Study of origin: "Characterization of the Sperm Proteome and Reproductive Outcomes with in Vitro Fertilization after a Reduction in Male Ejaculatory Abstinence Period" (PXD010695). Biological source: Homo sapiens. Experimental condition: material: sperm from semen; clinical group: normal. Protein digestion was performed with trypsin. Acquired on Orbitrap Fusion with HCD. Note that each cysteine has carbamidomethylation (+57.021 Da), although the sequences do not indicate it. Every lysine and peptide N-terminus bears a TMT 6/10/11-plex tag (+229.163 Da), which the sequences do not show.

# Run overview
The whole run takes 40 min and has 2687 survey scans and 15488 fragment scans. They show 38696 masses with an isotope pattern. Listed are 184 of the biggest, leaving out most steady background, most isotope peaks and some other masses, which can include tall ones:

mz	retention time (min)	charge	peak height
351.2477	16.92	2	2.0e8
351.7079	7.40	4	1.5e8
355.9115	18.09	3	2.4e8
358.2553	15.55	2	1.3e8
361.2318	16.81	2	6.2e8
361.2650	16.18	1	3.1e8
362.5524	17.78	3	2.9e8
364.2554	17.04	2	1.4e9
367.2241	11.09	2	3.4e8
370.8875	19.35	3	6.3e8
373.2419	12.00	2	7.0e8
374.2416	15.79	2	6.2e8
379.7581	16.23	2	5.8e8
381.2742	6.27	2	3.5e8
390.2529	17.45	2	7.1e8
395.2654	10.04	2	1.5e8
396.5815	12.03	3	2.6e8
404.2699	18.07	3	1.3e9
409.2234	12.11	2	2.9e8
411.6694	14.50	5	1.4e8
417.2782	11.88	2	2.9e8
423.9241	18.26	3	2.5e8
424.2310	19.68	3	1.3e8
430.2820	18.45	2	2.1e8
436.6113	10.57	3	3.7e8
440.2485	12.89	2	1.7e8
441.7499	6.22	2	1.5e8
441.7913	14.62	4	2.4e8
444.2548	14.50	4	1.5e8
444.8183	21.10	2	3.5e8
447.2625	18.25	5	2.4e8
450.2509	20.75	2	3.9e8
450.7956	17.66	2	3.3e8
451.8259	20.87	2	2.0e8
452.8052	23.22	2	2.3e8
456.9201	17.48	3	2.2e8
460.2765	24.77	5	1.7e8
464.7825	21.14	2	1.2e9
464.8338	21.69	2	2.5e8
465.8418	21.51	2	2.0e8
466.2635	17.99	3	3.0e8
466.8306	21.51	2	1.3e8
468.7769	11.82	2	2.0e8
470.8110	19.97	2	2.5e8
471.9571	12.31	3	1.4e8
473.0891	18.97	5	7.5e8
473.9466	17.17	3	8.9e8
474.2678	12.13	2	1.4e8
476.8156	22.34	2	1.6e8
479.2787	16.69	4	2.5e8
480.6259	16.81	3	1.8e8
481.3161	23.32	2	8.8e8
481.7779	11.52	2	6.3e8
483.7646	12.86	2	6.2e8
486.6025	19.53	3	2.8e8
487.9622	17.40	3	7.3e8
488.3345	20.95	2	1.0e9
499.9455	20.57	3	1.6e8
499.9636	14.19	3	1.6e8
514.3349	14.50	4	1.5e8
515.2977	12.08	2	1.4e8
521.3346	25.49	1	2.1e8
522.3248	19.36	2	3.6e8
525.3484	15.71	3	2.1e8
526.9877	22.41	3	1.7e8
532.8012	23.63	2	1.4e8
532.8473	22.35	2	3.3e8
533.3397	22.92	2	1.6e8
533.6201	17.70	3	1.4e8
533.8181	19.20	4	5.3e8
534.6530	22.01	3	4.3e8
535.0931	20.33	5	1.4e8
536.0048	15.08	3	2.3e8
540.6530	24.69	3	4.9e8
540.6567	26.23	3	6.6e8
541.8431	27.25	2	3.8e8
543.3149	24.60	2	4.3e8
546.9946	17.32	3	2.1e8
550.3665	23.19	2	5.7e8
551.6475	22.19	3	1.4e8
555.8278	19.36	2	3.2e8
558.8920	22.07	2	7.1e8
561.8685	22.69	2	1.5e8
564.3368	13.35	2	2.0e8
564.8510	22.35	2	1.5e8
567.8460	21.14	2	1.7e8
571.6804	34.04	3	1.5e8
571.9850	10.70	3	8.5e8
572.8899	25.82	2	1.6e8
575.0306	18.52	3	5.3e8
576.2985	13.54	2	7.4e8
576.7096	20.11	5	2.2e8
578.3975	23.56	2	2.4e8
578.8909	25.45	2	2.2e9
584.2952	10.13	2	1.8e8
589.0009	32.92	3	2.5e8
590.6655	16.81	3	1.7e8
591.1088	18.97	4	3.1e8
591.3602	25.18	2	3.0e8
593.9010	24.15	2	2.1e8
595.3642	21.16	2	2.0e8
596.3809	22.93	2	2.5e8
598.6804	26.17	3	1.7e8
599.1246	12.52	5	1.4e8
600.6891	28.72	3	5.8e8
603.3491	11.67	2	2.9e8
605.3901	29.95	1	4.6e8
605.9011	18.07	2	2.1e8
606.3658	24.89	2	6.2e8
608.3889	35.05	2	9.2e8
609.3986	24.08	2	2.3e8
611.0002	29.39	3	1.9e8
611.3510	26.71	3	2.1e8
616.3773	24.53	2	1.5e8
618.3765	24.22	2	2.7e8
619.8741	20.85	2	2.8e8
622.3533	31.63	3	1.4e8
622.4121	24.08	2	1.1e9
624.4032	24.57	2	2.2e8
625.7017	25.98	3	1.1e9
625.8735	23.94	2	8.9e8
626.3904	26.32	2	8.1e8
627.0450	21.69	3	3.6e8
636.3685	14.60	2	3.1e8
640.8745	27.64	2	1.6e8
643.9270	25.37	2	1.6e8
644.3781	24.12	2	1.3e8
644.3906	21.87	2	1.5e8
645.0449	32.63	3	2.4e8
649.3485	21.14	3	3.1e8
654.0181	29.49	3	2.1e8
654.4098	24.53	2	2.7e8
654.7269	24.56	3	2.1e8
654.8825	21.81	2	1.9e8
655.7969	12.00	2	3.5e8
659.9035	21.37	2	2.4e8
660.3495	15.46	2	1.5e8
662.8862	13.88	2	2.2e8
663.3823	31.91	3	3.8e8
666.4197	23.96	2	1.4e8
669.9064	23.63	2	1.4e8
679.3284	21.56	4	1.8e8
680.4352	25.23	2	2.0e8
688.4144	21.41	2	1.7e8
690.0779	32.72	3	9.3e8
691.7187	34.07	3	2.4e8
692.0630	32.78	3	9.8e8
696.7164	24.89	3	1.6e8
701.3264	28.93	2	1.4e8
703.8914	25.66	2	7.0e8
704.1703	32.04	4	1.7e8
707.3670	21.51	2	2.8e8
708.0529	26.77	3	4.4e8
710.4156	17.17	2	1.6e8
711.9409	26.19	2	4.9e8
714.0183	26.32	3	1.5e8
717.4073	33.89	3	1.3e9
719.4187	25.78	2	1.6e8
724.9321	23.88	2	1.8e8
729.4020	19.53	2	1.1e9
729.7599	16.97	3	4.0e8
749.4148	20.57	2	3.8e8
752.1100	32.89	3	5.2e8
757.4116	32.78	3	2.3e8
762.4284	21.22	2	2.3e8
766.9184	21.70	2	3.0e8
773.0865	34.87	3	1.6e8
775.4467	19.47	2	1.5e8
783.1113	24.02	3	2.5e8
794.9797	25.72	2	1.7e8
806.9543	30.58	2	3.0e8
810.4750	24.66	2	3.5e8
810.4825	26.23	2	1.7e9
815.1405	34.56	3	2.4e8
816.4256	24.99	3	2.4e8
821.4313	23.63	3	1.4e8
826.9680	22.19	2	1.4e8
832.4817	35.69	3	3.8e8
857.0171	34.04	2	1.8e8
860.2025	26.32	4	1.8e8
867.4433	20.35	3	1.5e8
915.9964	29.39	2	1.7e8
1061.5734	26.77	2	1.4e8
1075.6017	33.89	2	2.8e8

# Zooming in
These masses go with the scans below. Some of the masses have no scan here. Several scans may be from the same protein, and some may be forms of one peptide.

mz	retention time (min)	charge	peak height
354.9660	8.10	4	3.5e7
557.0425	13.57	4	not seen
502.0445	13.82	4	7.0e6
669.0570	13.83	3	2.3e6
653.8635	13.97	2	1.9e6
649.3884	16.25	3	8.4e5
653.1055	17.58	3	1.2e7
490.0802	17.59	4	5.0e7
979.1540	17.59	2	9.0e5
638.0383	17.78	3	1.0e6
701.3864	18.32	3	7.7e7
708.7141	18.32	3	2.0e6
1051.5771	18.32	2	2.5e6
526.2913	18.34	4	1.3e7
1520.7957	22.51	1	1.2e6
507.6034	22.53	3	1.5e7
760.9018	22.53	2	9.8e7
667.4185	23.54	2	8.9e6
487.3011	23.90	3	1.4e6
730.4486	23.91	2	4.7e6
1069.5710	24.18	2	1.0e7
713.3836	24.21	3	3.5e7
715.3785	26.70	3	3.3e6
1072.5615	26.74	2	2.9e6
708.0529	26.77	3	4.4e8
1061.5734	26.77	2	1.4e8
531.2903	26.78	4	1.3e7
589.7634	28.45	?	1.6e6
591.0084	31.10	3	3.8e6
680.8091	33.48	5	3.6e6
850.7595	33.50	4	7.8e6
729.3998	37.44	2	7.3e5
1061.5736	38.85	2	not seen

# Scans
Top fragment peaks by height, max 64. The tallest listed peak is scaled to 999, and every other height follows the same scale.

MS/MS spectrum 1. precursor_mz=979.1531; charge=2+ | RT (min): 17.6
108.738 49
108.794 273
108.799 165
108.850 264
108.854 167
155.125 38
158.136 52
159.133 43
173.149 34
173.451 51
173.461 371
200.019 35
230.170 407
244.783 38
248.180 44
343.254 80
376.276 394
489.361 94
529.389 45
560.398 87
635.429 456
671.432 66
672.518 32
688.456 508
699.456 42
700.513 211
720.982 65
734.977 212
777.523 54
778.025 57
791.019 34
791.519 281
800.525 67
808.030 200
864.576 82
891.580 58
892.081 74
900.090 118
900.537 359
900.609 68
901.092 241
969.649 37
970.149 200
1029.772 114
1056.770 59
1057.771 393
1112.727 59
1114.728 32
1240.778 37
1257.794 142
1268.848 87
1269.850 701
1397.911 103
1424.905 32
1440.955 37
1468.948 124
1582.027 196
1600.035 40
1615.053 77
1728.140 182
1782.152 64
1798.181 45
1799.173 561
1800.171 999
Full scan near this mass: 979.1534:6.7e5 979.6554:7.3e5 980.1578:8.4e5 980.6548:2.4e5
Top candidate: LKKPDQAIK
Confidence: 99%
From: Acylamino-acid-releasing enzyme (APEH, P13798)
Annotation: 1269.850 -> b5; 688.456 -> y4; 635.429 -> b5(2+); 230.170 -> tag ion; 376.276 -> y1; 1057.771 -> b3; 900.537 -> y6; 791.519 -> b8(2+); 734.977 -> b7(2+); 700.513 -> b2; 970.149 -> parent-H2O(2+); 808.030 -> y8(2+); 1582.027 -> b8; 1257.794 -> y7; 1468.948 -> b7; 1029.772 -> a3; 1397.911 -> b6; 489.361 -> y2; 560.398 -> y3; 343.254 -> b1; 1615.053 -> y8; 671.432 -> y4-NH3; 699.456 -> b6(2+); 1440.955 -> a7; 1240.778 -> y7-NH3; 672.518 -> a2

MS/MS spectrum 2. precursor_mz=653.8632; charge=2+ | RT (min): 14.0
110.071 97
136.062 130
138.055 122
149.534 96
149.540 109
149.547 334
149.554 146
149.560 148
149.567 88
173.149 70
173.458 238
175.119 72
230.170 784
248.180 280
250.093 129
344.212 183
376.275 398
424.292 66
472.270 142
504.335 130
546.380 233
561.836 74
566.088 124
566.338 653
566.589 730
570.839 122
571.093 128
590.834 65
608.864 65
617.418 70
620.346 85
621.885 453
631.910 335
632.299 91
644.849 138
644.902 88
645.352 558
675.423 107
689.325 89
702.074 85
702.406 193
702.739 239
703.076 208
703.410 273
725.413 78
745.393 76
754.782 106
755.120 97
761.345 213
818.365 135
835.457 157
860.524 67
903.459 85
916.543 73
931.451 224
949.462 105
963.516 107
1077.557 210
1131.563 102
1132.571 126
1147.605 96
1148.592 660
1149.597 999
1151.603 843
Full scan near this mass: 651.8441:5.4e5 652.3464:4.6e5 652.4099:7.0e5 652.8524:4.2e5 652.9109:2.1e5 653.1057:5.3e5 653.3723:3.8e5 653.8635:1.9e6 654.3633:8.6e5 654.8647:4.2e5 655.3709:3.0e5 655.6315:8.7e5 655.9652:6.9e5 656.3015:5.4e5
Top candidate: NQCEGIK
Confidence: 99%
From: Exportin-1 (XPO1, O14980)
Annotation: 230.170 -> tag ion; 645.352 -> parent-NH3(2+); 376.275 -> y1; 546.380 -> y3; 931.451 -> b6; 761.345 -> b4; 344.212 -> b1; 835.457 -> y5; 472.270 -> b2; 818.365 -> b5; 963.516 -> y6; 675.423 -> y4; 632.299 -> b3; 903.459 -> a6

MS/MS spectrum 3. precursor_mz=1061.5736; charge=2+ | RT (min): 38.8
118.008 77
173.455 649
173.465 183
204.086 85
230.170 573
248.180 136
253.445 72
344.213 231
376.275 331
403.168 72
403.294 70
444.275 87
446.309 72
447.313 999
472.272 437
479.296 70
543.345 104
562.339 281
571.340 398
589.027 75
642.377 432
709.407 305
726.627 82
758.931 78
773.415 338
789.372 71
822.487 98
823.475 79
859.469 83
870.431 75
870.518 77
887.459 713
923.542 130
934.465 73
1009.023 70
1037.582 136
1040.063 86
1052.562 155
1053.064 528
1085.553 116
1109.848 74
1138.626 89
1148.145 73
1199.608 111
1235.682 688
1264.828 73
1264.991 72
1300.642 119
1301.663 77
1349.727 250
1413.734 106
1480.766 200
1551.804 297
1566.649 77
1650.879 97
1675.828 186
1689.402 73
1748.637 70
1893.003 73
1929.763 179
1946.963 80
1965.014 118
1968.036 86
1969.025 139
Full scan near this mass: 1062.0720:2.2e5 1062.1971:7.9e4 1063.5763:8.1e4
Top candidate: NQVAMNPTNTIFDAK
Confidence: 99%
From: Heat shock-related 70 kDa protein 2 (HSPA2, P54652)
Annotation: 447.313 -> y2; 887.459 -> b6; 1235.682 -> y9; 230.170 -> tag ion; 1053.064 -> parent-NH3(2+); 472.272 -> b2; 642.377 -> b4; 571.340 -> b3; 773.415 -> b5; 376.275 -> y1; 709.407 -> y4; 1551.804 -> y12; 562.339 -> y3; 1349.727 -> y10; 344.213 -> b1; 1480.766 -> y11; 1675.828 -> b13; 1052.562 -> parent-H2O(2+); 1037.582 -> y7; 923.542 -> y6; 1300.642 -> b10; 1085.553 -> b8; 1199.608 -> b9; 1413.734 -> b11; 543.345 -> a3; 822.487 -> y5; 1650.879 -> y13; 1138.626 -> y8; 444.275 -> a2; 859.469 -> a6; 870.431 -> b6-NH3

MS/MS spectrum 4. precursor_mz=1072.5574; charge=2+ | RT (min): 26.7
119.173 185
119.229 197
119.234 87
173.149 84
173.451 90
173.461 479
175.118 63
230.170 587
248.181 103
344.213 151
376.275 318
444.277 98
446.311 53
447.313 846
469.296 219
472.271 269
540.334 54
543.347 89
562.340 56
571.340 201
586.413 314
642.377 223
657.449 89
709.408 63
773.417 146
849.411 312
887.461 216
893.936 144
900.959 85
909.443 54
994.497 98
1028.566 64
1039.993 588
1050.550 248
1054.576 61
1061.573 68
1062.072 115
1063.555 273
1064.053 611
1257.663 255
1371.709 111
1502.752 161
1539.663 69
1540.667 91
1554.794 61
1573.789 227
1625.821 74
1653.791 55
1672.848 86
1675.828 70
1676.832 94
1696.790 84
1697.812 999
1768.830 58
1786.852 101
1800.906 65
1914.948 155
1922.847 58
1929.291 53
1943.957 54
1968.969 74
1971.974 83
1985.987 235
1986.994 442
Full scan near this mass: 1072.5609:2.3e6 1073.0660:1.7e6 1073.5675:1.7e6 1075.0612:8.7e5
Top candidate: no peptide assigned

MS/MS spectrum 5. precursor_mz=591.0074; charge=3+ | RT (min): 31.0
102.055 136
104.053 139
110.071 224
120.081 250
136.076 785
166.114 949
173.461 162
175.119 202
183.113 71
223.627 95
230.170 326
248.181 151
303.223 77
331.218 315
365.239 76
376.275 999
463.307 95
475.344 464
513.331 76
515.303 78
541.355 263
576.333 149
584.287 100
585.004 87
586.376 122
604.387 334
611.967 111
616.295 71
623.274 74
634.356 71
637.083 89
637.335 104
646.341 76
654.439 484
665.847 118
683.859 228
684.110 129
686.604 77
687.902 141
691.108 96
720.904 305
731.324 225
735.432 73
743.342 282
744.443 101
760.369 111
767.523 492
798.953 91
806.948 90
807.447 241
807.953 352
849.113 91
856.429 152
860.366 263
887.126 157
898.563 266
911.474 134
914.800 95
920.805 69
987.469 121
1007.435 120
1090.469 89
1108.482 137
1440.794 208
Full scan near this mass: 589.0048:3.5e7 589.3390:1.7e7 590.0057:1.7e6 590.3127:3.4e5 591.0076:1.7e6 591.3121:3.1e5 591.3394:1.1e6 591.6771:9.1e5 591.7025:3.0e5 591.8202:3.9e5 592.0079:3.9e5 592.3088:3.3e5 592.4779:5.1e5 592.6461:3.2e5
Top candidate: TPLLLMLGQEDRR
Confidence: 99%
From: Acylamino-acid-releasing enzyme (APEH, P13798)
Annotation: 166.114 -> y2(2+); 767.523 -> b5; 654.439 -> b4; 230.170 -> tag ion; 331.218 -> b1; 720.904 -> y12(2+); 743.342 -> y6-NH3; 898.563 -> b6; 541.355 -> b3; 1440.794 -> b11; 175.119 -> y1; 856.429 -> y7-NH3; 104.053 -> imm M; 102.055 -> imm E; 987.469 -> y8-NH3; 760.369 -> y6; 223.627 -> y3(2+); 798.953 -> b12(2+); 585.004 -> parent-H2O(3+); 303.223 -> a1

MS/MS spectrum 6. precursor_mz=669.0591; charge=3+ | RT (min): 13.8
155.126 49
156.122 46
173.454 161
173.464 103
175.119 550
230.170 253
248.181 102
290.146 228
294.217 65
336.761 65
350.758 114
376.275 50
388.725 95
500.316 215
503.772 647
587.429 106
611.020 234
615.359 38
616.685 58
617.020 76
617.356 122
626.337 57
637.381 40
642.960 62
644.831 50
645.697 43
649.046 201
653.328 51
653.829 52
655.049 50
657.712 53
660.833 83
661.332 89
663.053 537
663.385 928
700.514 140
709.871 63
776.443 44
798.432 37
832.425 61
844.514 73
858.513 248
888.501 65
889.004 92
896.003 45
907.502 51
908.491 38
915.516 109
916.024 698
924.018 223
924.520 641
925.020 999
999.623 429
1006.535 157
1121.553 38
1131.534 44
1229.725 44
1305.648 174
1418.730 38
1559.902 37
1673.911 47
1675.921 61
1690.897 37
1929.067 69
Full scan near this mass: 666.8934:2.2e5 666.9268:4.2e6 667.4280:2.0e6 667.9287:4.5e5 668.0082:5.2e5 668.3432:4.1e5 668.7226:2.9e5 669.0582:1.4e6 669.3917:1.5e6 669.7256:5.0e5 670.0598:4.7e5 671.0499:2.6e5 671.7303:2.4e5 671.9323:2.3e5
Top candidate: KLPSDTEKEDR
Confidence: 99%
From: Reticulon-4 (RTN4, Q9NQC3)
Annotation: 663.385 -> parent-NH3(3+); 916.024 -> b10(2+); 503.772 -> y6(2+); 175.119 -> y1; 663.053 -> parent-H2O(3+); 999.623 -> b5; 230.170 -> tag ion; 858.513 -> b9(2+); 290.146 -> y2; 500.316 -> b5(2+); 1305.648 -> y9; 1006.535 -> y6; 700.514 -> b2; 350.758 -> b2(2+); 587.429 -> b1; 388.725 -> y4(2+); 294.217 -> b1(2+); 709.871 -> y10(2+); 653.829 -> y9(2+) isotope; 653.328 -> y9(2+); 907.502 -> b10-NH3(2+); 776.443 -> y4; 1229.725 -> b7; 1418.730 -> y10; 1121.553 -> y7; 615.359 -> b7(2+)

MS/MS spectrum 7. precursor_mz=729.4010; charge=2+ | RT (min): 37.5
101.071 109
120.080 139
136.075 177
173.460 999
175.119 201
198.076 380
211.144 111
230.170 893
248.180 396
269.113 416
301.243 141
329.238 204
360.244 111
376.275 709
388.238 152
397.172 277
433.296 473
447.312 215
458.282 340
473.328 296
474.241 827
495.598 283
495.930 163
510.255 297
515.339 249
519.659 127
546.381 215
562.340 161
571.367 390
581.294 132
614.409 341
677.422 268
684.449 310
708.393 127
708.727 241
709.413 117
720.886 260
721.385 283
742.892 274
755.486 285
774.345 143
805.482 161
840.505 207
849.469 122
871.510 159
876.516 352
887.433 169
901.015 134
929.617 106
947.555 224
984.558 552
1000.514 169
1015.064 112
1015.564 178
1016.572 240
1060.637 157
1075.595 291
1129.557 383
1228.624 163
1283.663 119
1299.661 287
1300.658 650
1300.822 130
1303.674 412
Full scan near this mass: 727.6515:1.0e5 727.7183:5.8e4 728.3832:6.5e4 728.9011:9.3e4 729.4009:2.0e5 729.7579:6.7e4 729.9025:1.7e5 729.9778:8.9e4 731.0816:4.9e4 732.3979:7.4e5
Top candidate: VEIIANDQGNR
Confidence: 98%
From: Heat shock-related 70 kDa protein 2 (HSPA2, P54652) (or a close relative)
Annotation: 230.170 -> tag ion; 474.241 -> y4; 984.558 -> b7; 571.367 -> b3; 1129.557 -> y10; 458.282 -> b2; 684.449 -> b4; 755.486 -> b5; 721.385 -> parent-NH3(2+) isotope; 720.886 -> parent-NH3(2+); 329.238 -> b1; 175.119 -> y1; 887.433 -> y8; 1000.514 -> y9; 774.345 -> y7; 301.243 -> a1; 101.071 -> imm Q

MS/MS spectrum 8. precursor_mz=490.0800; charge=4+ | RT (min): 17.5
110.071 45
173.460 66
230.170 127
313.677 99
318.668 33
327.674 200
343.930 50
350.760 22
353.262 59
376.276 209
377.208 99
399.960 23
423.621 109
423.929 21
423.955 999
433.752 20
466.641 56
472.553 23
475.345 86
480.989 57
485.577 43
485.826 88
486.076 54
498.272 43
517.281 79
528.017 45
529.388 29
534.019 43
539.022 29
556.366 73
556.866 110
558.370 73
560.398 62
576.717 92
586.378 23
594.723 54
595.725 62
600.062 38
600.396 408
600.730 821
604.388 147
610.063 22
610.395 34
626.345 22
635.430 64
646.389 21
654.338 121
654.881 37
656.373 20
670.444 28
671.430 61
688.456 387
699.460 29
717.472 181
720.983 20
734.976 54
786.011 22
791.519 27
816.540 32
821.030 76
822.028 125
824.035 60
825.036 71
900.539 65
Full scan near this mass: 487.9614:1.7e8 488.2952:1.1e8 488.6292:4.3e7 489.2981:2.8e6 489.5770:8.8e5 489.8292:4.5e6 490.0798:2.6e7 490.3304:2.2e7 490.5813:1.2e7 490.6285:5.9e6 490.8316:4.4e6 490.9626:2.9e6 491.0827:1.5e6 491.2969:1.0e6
Same neutral mass as scan 1, at another charge and at about the same time. Recurring here: that scan's b5(2+), b6(2+), b7(2+), b8(2+), y1, y3, y4 and y6.
Top candidate: LKKPDQAIK
Confidence: 99%
From: Acylamino-acid-releasing enzyme (APEH, P13798)
Annotation: 423.955 -> b5(3+); 688.456 -> y4; 376.276 -> y1; 230.170 -> tag ion; 485.826 -> parent-NH3(4+); 900.539 -> y6; 635.430 -> b5(2+); 560.398 -> y3; 671.430 -> y4-NH3; 353.262 -> b3(3+); 466.641 -> b6(3+); 734.976 -> b7(2+); 486.076 -> parent-NH3(4+) isotope; 528.017 -> b8(3+); 485.577 -> parent-H2O(4+); 539.022 -> y8(3+); 699.460 -> b6(2+); 529.388 -> b3(2+); 670.444 -> y4-H2O; 791.519 -> b8(2+); 350.760 -> b2(2+)

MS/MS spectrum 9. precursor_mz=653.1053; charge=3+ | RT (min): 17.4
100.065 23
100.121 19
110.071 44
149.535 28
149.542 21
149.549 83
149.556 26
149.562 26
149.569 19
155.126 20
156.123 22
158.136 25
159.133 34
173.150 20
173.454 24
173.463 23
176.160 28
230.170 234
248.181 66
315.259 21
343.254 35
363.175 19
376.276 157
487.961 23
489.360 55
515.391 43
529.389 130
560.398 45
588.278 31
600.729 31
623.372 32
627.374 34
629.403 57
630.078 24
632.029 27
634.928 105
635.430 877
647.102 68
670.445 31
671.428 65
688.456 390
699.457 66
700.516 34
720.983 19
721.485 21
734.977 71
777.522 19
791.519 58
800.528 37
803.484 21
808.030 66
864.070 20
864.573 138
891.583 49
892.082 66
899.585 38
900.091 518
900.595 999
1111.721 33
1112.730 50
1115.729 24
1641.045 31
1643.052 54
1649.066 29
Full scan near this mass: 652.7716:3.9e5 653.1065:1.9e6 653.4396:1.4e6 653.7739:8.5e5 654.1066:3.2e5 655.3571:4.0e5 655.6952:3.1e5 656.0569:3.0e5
The same neutral mass as scan 1, in a different charge state and at about the same time. Shared peaks include scan 1's b6(2+), b7(2+), b8(2+), y1, y2, y3, y4 and y8(2+).
Top candidate: LKKPDQAIK
Confidence: 99%
From: Acylamino-acid-releasing enzyme (APEH, P13798)
Annotation: 635.430 -> b5(2+); 688.456 -> y4; 230.170 -> tag ion; 376.276 -> y1; 529.389 -> b3(2+); 734.977 -> b7(2+); 647.102 -> parent-H2O(3+); 808.030 -> y8(2+); 699.457 -> b6(2+); 671.428 -> y4-NH3; 791.519 -> b8(2+); 629.403 -> y7(2+); 489.360 -> y2; 560.398 -> y3; 343.254 -> b1; 700.516 -> b2; 670.445 -> y4-H2O; 315.259 -> a1; 803.484 -> y5

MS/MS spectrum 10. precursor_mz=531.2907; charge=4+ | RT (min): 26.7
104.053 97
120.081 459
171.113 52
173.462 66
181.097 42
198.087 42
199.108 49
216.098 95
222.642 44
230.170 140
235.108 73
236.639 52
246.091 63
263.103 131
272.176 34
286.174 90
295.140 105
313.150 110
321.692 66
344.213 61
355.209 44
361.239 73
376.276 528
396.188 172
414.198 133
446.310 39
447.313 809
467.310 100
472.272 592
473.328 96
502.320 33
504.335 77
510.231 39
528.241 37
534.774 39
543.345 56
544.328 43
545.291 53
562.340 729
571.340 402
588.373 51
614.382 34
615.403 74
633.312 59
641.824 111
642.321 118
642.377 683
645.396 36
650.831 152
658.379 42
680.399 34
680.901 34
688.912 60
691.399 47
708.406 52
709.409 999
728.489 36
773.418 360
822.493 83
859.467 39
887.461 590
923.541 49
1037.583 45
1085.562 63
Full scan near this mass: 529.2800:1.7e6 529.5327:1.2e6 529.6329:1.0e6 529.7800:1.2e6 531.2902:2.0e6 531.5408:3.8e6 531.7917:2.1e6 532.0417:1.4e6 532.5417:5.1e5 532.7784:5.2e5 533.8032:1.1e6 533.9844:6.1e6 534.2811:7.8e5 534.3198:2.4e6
Same neutral mass as scan 3, at another charge, but 12 min earlier. The peaks in common include scan 3's b8, y1, y2, y3, y4, y5, y6 and y7.
Top candidate: NQVAMNPTNTIFDAK
Confidence: 99%
From: Heat shock-related 70 kDa protein 2 (HSPA2, P54652)
Annotation: 709.409 -> y4; 447.313 -> y2; 562.340 -> y3; 642.377 -> b4; 472.272 -> b2; 887.461 -> b6; 376.276 -> y1; 120.081 -> imm F; 571.340 -> b3; 773.418 -> b5; 230.170 -> tag ion; 414.198 -> int. PTNT; 263.103 -> int. FD; 313.150 -> int. NPT; 295.140 -> int. NPT-H2O; 104.053 -> imm M; 216.098 -> int. TN; 822.493 -> y5; 235.108 -> int. FD-CO; 1085.562 -> b8; 246.091 -> int. MN; 344.213 -> b1; 543.345 -> a3; 171.113 -> int. VA; 199.108 -> int. PT; 923.541 -> y6; 691.399 -> y4-H2O; 1037.583 -> y7; 355.209 -> y4(2+); 544.328 -> y3-H2O; 198.087 -> int. TN-H2O; 181.097 -> int. PT-H2O; 859.467 -> a6; 614.382 -> a4

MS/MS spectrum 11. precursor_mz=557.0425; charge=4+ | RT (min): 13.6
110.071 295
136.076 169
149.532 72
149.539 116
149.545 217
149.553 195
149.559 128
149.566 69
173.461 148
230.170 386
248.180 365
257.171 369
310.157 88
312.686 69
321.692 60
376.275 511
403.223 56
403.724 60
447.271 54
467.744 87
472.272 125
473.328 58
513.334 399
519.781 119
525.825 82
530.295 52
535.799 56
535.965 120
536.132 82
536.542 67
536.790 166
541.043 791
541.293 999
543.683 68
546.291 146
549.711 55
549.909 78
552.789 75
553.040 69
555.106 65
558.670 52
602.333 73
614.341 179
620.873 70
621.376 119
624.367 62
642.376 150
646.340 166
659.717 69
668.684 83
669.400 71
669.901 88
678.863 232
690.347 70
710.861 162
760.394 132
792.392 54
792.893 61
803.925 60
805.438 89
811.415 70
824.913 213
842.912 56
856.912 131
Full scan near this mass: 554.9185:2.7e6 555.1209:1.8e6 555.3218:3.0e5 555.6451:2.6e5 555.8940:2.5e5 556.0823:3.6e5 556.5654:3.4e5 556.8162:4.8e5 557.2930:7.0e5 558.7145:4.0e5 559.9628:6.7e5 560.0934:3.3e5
Top candidate: NQM(ox)AEKDEYEHK
Confidence: 99%
From: Heat shock-related 70 kDa protein 2 (HSPA2, P54652)
Annotation: 541.293 -> parent-CH4SO(4+) isotope; 541.043 -> parent-CH4SO(4+); 376.275 -> y1; 513.334 -> y2; 230.170 -> tag ion; 257.171 -> y2(2+); 110.071 -> imm H; 136.076 -> imm Y; 646.340 -> b7(2+); 710.861 -> b8(2+); 642.376 -> y3; 856.912 -> b10(2+); 472.272 -> b2; 805.438 -> y4; 467.744 -> y5(2+); 552.789 -> parent-NH3(4+); 602.333 -> int. EKD; 690.347 -> b4; 553.040 -> parent-NH3(4+) isotope; 312.686 -> y3-H2O(2+); 624.367 -> y3-H2O; 792.893 -> b9(2+) isotope; 321.692 -> y3(2+); 803.925 -> y9(2+); 403.223 -> y4(2+); 792.392 -> b9(2+)

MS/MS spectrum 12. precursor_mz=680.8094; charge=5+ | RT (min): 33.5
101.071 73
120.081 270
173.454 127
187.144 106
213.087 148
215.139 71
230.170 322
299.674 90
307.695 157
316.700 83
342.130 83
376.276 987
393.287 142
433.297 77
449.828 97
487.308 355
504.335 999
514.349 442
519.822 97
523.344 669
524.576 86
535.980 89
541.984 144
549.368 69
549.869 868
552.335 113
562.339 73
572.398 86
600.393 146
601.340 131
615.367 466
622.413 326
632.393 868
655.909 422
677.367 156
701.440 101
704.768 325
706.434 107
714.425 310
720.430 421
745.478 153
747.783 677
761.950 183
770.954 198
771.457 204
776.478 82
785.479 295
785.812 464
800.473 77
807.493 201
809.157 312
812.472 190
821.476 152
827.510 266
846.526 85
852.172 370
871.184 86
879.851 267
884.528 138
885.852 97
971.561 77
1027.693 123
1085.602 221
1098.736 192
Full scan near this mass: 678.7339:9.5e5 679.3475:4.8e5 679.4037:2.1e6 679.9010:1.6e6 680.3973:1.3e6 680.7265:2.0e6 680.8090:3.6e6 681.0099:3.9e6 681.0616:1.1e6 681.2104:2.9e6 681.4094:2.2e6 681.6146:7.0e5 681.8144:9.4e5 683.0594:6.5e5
Top candidate: KVVLEAPDETTLKELAETLQQK
Confidence: 99%
From: Putative peptidyl-tRNA hydrolase PTRHD1 (PTRHD1, Q6GMV3)
Annotation: 504.335 -> y2; 376.276 -> y1; 549.869 -> b6(2+); 632.393 -> y3; 747.783 -> b14(3+); 615.367 -> y3-NH3; 785.812 -> b15(3+) isotope; 514.349 -> b5(2+); 655.909 -> b8(2+); 720.430 -> b9(2+); 852.172 -> b17(3+); 487.308 -> y2-NH3; 704.768 -> b13(3+); 230.170 -> tag ion; 809.157 -> b16(3+); 785.479 -> b15(3+); 771.457 -> b10(2+) isotope; 770.954 -> b10(2+); 1098.736 -> b6; 812.472 -> b11-H2O(2+); 761.950 -> b10-H2O(2+); 745.478 -> y4; 821.476 -> b11(2+); 213.087 -> int. PD; 600.393 -> int. LKE; 393.287 -> b3(2+); 1027.693 -> b5; 187.144 -> int. TL-CO; 701.440 -> int. TLKE; 449.828 -> b4(2+); 885.852 -> b18(3+); 572.398 -> int. TLK; 846.526 -> y5; 316.700 -> y3(2+); 342.130 -> int. PDE; 101.071 -> imm Q; 215.139 -> int. TL

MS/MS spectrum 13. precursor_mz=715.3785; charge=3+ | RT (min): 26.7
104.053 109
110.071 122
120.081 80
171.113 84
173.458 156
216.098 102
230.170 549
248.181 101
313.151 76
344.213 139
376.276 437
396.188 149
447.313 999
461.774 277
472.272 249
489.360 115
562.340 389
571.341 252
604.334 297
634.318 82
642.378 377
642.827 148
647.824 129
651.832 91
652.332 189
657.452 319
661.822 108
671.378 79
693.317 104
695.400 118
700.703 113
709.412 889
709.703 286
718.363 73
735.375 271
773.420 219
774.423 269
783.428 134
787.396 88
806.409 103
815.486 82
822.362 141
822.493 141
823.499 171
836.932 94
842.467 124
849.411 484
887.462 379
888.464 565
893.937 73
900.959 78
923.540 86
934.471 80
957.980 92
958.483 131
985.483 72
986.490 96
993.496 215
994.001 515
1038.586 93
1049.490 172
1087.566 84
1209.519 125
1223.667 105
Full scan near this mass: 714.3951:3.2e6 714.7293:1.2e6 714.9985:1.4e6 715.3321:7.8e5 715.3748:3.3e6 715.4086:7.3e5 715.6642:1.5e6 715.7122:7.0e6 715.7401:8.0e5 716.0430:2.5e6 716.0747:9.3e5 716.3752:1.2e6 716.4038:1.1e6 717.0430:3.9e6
Top candidate: unassigned

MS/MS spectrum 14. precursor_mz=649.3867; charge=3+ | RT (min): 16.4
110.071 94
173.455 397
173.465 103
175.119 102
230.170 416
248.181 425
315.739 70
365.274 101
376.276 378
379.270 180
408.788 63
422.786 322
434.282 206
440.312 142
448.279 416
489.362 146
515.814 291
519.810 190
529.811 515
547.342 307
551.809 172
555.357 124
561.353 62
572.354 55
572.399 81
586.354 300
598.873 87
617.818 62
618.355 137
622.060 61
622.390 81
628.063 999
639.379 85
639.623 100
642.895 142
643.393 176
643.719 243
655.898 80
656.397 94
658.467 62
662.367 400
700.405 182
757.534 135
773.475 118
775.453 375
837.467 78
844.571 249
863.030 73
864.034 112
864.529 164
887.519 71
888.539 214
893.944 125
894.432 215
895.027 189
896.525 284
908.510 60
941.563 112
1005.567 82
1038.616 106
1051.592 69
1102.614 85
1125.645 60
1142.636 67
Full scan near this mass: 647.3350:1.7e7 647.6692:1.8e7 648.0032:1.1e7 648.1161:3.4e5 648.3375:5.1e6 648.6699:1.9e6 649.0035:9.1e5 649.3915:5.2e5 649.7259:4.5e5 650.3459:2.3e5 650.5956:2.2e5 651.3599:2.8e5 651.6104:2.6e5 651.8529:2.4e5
Top candidate: KGNHYILN(deam)GNK
Confidence: 99%
From: Isovaleryl-CoA dehydrogenase, mitochondrial (IVD, P26440)
Annotation: 529.811 -> b5(2+); 448.279 -> b4(2+); 230.170 -> tag ion; 662.367 -> y4; 376.276 -> y1; 775.453 -> y5; 547.342 -> y3; 586.354 -> b6(2+); 888.539 -> y6; 700.405 -> b8(2+); 643.393 -> b7(2+) isotope; 642.895 -> b7(2+); 110.071 -> imm H; 1051.592 -> y7

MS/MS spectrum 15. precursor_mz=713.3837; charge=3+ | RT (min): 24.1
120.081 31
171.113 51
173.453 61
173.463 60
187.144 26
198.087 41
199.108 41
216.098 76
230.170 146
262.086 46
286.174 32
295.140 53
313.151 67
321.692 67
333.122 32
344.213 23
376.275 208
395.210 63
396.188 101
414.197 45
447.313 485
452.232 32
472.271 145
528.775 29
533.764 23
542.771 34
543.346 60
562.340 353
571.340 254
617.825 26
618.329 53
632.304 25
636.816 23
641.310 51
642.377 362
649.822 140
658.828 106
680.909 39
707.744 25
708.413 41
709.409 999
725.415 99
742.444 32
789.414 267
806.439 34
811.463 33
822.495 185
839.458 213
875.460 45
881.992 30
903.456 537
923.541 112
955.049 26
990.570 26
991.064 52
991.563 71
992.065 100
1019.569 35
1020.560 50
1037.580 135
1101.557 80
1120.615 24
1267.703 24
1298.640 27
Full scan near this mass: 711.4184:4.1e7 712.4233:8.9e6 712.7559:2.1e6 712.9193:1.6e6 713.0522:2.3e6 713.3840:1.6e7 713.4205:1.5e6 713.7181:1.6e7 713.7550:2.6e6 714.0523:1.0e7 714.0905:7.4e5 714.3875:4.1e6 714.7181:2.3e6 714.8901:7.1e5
Against scan 10, the neutral mass is about 16.00 Da heavier. The peaks in common include scan 10's b4, y1, y2, y3, y4, y5, y6 and y7. Moved by the same mass: scan 10's b5 to 789.414, b6 to 903.456, b8 to 1101.557.
Top candidate: NQVAM(ox)NPTNTIFDAK
Confidence: 99%
From: Heat shock-related 70 kDa protein 2 (HSPA2, P54652)
Annotation: 709.409 -> y4; 903.456 -> b6; 447.313 -> y2; 642.377 -> b4; 562.340 -> y3; 789.414 -> b5; 571.340 -> b3; 839.458 -> b6-CH4SO; 376.275 -> y1; 822.495 -> y5; 230.170 -> tag ion; 472.271 -> b2; 1037.580 -> y7; 923.541 -> y6; 725.415 -> b5-CH4SO; 1101.557 -> b8; 216.098 -> int. TN; 313.151 -> int. NPT; 543.346 -> a3; 295.140 -> int. NPT-H2O; 171.113 -> int. VA; 1020.560 -> y7-NH3; 262.086 -> int. M(ox)N; 414.197 -> int. PTNT; 875.460 -> a6; 199.108 -> int. PT; 198.087 -> int. TN-H2O; 1019.569 -> y7-H2O; 333.122 -> int. AM(ox)N; 120.081 -> imm F; 1298.640 -> b10-H2O; 1120.615 -> y8-H2O; 344.213 -> b1

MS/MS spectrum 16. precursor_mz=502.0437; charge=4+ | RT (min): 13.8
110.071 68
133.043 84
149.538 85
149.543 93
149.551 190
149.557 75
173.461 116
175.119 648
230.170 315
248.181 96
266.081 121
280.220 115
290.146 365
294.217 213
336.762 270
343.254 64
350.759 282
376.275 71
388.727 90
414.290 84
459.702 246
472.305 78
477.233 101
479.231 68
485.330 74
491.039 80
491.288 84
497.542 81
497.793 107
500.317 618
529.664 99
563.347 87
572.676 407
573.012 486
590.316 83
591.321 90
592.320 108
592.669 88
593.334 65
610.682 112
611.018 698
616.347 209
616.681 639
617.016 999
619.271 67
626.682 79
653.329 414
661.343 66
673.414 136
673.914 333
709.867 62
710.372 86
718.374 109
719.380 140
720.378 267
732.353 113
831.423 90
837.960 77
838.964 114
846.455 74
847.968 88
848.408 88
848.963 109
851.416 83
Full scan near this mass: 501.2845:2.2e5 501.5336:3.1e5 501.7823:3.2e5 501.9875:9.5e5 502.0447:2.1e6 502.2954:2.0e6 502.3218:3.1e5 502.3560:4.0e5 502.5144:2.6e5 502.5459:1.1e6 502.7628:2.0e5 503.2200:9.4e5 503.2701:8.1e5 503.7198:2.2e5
Same neutral mass as scan 6, at another charge and at about the same time. Recurring here: that scan's b1(2+), b2(2+), b5(2+), y1, y2, y4(2+), y9(2+) and y10(2+).
Top candidate: KLPSDTEKEDR
Confidence: 99%
From: Reticulon-4 (RTN4, Q9NQC3)
Annotation: 611.018 -> b10(3+); 175.119 -> y1; 500.317 -> b5(2+); 573.012 -> b9(3+) isotope; 653.329 -> y9(2+); 572.676 -> b9(3+); 290.146 -> y2; 230.170 -> tag ion; 350.759 -> b2(2+); 294.217 -> b1(2+); 616.347 -> int. EKE; 497.793 -> parent-H2O(4+) isotope; 529.664 -> b8(3+); 388.727 -> y4(2+); 710.372 -> y10(2+) isotope; 497.542 -> parent-H2O(4+); 709.867 -> y10(2+)

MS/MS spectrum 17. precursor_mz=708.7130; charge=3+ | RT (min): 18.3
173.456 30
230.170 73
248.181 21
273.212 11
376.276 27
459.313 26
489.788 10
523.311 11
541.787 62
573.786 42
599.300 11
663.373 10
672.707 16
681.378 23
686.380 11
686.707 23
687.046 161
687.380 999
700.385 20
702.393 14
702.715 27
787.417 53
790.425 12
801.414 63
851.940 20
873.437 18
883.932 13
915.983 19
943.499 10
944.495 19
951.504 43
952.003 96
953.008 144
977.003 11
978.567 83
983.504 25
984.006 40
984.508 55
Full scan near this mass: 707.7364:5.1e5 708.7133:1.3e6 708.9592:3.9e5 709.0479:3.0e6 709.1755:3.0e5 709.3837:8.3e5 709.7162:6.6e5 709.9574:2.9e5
Top candidate: no confident match

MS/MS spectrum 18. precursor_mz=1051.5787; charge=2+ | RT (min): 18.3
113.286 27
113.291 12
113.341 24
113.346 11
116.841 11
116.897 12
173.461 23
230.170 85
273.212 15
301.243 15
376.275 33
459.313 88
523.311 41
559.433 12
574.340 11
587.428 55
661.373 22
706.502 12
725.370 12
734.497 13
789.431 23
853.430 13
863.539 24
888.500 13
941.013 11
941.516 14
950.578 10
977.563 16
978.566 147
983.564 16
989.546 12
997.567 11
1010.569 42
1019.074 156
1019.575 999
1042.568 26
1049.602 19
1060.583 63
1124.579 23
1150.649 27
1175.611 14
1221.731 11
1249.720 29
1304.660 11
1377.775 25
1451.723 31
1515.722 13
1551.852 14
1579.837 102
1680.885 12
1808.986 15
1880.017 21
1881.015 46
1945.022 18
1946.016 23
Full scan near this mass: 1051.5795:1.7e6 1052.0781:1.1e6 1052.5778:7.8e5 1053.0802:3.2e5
Top candidate: KFEDATVQSDM(ox)K
Confidence: 99%
From: Heat shock-related 70 kDa protein 2 (HSPA2, P54652)
Annotation: 1019.575 -> parent-CH4SO(2+); 978.566 -> b4; 1579.837 -> b10; 459.313 -> y2-CH4SO; 230.170 -> tag ion; 1060.583 -> y8-CH4SO; 587.428 -> b1; 523.311 -> y2; 376.275 -> y1; 1451.723 -> y11-CH4SO; 1249.720 -> b7; 1150.649 -> b6; 1042.568 -> parent-H2O(2+); 1377.775 -> b8; 863.539 -> b3; 1124.579 -> y8; 789.431 -> y5-CH4SO; 661.373 -> y4-CH4SO; 1049.602 -> b5; 1175.611 -> y9-CH4SO; 734.497 -> b2; 888.500 -> y6-CH4SO; 1515.722 -> y11; 853.430 -> y5; 725.370 -> y4; 989.546 -> y7-CH4SO; 706.502 -> a2; 559.433 -> a1; 574.340 -> y3-CH4SO; 1221.731 -> a7; 1304.660 -> y10-CH4SO

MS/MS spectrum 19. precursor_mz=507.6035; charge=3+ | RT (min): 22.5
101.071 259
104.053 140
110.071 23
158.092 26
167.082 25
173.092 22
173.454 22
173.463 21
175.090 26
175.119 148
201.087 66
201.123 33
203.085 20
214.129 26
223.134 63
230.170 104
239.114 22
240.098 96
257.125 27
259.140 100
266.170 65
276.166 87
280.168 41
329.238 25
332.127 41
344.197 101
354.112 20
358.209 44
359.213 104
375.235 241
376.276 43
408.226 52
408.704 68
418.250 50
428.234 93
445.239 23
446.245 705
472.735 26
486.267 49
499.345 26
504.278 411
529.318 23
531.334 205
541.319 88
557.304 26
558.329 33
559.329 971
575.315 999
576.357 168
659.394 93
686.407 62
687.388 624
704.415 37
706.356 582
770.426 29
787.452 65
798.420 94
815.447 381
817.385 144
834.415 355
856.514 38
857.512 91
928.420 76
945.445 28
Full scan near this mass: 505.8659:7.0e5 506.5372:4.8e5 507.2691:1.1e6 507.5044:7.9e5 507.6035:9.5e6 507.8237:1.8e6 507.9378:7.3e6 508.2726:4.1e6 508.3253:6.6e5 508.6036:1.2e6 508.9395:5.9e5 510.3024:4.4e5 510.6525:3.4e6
Top candidate: ESLQQMAEVTR
Confidence: 99%
From: Glucosidase 2 subunit beta (PRKCSH, P14314)
Annotation: 575.315 -> y5; 559.329 -> b3; 446.245 -> b2; 687.388 -> b4; 706.356 -> y6; 504.278 -> y4; 815.447 -> b5; 834.415 -> y7; 101.071 -> imm Q; 375.235 -> y3; 531.334 -> a3; 175.119 -> y1; 817.385 -> y7-NH3; 104.053 -> imm M; 230.170 -> tag ion; 359.213 -> b1; 259.140 -> y2-NH3; 798.420 -> b5-NH3; 659.394 -> a4; 428.234 -> b2-H2O; 541.319 -> b3-H2O; 276.166 -> y2; 408.704 -> y7-H2O(2+); 201.087 -> int. AE; 787.452 -> a5; 418.250 -> a2; 486.267 -> y4-H2O; 358.209 -> y3-NH3; 332.127 -> int. MAE; 201.123 -> int. SL; 945.445 -> y8-NH3; 257.125 -> int. QQ; 158.092 -> y1-NH3; 472.735 -> y8-H2O(2+); 557.304 -> y5-H2O; 175.090 -> int. MA-CO; 173.092 -> int. AE-CO; 203.085 -> int. MA

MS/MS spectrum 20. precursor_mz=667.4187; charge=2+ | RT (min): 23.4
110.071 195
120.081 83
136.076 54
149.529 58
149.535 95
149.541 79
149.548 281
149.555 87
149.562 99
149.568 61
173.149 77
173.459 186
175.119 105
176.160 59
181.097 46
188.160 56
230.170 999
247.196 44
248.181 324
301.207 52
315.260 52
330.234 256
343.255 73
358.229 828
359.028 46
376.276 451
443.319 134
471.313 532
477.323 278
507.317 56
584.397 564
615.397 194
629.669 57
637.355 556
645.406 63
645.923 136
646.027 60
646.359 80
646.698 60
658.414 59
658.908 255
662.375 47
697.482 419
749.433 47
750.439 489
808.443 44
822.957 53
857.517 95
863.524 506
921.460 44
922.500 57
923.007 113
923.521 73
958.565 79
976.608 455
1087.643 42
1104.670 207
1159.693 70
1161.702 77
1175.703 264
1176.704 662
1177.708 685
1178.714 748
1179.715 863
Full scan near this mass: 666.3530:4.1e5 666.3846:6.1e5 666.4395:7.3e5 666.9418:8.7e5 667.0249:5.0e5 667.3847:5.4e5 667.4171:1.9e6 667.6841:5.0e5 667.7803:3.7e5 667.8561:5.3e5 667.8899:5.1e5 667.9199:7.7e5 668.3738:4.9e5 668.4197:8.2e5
Top candidate: QILLCTK
Confidence: 99%
From: Dynein regulatory complex subunit 4 (GAS8, O95995)
Annotation: 230.170 -> tag ion; 358.229 -> b1; 584.397 -> b3; 637.355 -> y3; 471.313 -> b2; 863.524 -> y5; 750.439 -> y4; 976.608 -> y6; 376.276 -> y1; 697.482 -> b4; 477.323 -> y2; 330.234 -> a1; 658.908 -> parent-NH3(2+); 443.319 -> a2; 857.517 -> b5; 958.565 -> b6; 658.414 -> parent-H2O(2+)

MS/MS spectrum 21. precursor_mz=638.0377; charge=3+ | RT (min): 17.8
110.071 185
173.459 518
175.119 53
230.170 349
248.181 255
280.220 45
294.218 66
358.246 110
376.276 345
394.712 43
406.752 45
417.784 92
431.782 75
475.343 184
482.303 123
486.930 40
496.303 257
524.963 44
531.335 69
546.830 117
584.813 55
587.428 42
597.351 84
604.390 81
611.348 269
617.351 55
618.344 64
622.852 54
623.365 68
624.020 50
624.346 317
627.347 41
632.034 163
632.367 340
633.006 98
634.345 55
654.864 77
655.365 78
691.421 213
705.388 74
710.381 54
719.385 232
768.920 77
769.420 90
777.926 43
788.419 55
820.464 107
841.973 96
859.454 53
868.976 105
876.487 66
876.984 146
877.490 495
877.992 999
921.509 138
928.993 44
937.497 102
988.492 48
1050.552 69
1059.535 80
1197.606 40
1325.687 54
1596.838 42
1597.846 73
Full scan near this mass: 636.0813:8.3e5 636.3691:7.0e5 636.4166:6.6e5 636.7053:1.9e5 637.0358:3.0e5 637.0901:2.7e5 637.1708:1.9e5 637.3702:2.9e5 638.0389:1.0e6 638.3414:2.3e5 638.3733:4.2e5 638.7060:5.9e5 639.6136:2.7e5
Top candidate: KQFETESEVK
Confidence: 99%
From: Unconventional myosin-Vc (MYO5C, Q9NQX4)
Annotation: 230.170 -> tag ion; 376.276 -> y1; 632.367 -> parent-NH3(3+); 611.348 -> b6(2+); 496.303 -> b4(2+); 719.385 -> b8(2+); 691.421 -> y4; 475.343 -> y2; 632.034 -> parent-H2O(3+); 921.509 -> y6; 546.830 -> b5(2+); 358.246 -> b2(2+); 820.464 -> y5; 769.420 -> b9(2+) isotope; 604.390 -> y3; 655.365 -> b7(2+) isotope; 654.864 -> b7(2+); 768.920 -> b9(2+); 431.782 -> b3(2+); 1050.552 -> y7; 294.218 -> b1(2+); 710.381 -> b8-H2O(2+); 1325.687 -> y9; 587.428 -> b1

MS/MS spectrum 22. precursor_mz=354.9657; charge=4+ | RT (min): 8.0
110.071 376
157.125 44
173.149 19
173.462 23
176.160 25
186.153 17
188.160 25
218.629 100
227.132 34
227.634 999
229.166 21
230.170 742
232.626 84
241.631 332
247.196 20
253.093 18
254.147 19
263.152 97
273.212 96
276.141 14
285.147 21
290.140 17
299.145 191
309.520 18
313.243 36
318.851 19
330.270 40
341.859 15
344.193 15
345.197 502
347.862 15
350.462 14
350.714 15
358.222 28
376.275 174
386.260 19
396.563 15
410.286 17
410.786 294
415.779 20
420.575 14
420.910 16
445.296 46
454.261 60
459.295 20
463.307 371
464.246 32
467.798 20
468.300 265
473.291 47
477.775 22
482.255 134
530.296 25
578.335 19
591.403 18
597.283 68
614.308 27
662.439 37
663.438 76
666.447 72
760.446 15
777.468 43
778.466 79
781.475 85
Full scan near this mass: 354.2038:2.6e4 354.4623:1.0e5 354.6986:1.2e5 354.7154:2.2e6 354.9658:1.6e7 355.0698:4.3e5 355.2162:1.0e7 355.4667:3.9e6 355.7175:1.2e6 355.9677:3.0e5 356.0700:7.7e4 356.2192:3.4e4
Top candidate: unidentified

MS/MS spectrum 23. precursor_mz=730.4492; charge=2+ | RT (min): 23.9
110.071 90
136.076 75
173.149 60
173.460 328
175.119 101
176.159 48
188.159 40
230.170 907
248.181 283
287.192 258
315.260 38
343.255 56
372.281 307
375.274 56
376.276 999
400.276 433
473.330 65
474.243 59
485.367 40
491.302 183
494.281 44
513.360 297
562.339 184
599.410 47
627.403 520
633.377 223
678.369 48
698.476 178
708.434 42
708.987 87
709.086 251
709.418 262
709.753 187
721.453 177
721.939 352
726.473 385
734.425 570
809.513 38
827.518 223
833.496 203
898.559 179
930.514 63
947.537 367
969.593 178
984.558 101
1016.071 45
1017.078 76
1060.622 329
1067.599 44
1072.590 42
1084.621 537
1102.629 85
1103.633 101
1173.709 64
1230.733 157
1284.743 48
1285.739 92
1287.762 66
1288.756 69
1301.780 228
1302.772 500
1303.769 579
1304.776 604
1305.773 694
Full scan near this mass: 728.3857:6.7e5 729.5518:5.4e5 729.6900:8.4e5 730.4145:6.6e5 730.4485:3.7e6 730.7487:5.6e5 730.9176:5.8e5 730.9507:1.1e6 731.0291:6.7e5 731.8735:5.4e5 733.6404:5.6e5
Top candidate: GILNVTAADK
Confidence: 99%
From: Heat shock-related 70 kDa protein 2 (HSPA2, P54652)
Annotation: 376.276 -> y1; 230.170 -> tag ion; 734.425 -> y5; 1084.621 -> b9; 627.403 -> b4; 400.276 -> b2; 726.473 -> b5; 947.537 -> y7; 721.939 -> parent-NH3(2+); 1060.622 -> y8; 372.281 -> a2; 513.360 -> b3; 287.192 -> b1; 633.377 -> y4; 827.518 -> b6; 833.496 -> y6; 562.339 -> y3; 491.302 -> y2; 898.559 -> b7; 698.476 -> a5; 969.593 -> b8; 1173.709 -> y9; 930.514 -> y7-NH3; 599.410 -> a4; 1067.599 -> b9-NH3; 485.367 -> a3; 809.513 -> b6-H2O

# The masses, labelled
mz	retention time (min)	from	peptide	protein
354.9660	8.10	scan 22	unknown	-
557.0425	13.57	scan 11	NQM(ox)AEKDEYEHK	HSPA2
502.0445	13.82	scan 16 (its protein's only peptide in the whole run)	KLPSDTEKEDR	RTN4 (rests on one peptide)
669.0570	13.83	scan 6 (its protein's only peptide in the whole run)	KLPSDTEKEDR	RTN4 (rests on one peptide)
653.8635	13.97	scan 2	NQCEGIK	XPO1
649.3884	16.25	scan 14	KGNHYILN(deam)GNK	IVD
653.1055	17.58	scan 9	LKKPDQAIK	APEH
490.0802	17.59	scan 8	LKKPDQAIK	APEH
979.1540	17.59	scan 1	LKKPDQAIK	APEH
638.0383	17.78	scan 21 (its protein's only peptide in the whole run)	KQFETESEVK	MYO5C (rests on one peptide)
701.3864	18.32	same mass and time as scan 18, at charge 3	KFEDATVQSDM(ox)K	HSPA2
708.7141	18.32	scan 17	unknown	-
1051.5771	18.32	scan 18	KFEDATVQSDM(ox)K	HSPA2
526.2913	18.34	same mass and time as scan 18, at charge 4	KFEDATVQSDM(ox)K	HSPA2
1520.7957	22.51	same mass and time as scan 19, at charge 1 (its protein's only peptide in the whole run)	ESLQQMAEVTR	PRKCSH (rests on one peptide)
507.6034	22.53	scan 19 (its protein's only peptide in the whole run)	ESLQQMAEVTR	PRKCSH (rests on one peptide)
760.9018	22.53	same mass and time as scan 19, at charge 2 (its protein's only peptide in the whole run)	ESLQQMAEVTR	PRKCSH (rests on one peptide)
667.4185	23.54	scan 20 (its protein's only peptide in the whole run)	QILLCTK	GAS8 (rests on one peptide)
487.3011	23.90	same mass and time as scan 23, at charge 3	GILNVTAADK	HSPA2
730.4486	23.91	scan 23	GILNVTAADK	HSPA2
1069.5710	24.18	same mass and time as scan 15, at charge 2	NQVAM(ox)NPTNTIFDAK	HSPA2
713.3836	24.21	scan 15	NQVAM(ox)NPTNTIFDAK	HSPA2
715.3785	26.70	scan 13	unknown	-
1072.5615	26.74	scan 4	unknown	-
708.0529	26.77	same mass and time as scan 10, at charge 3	NQVAMNPTNTIFDAK	HSPA2
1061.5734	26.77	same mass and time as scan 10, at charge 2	NQVAMNPTNTIFDAK	HSPA2
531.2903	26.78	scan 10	NQVAMNPTNTIFDAK	HSPA2
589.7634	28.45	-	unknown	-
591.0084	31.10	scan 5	TPLLLMLGQEDRR	APEH
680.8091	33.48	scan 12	KVVLEAPDETTLKELAETLQQK	PTRHD1
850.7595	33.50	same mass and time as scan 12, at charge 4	KVVLEAPDETTLKELAETLQQK	PTRHD1
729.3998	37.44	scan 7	VEIIANDQGNR	HSPA2 (or a close relative)
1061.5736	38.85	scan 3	NQVAMNPTNTIFDAK	HSPA2

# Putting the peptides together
- Scans 1, 5, 8 and 9: 2 peptides of Acylamino-acid-releasing enzyme (APEH, P13798). These scans cover residues 194-202 and 665-677 of its 732 residues.
- Scans 3, 7, 10, 11, 15, 18 and 23: 5 peptides of Heat shock-related 70 kDa protein 2 (HSPA2, P54652). These scans cover residues 27-37, 58-72, 78-89, 487-496 and 587-598 of its 639 residues. 1 of the peptides could also come from a close relative.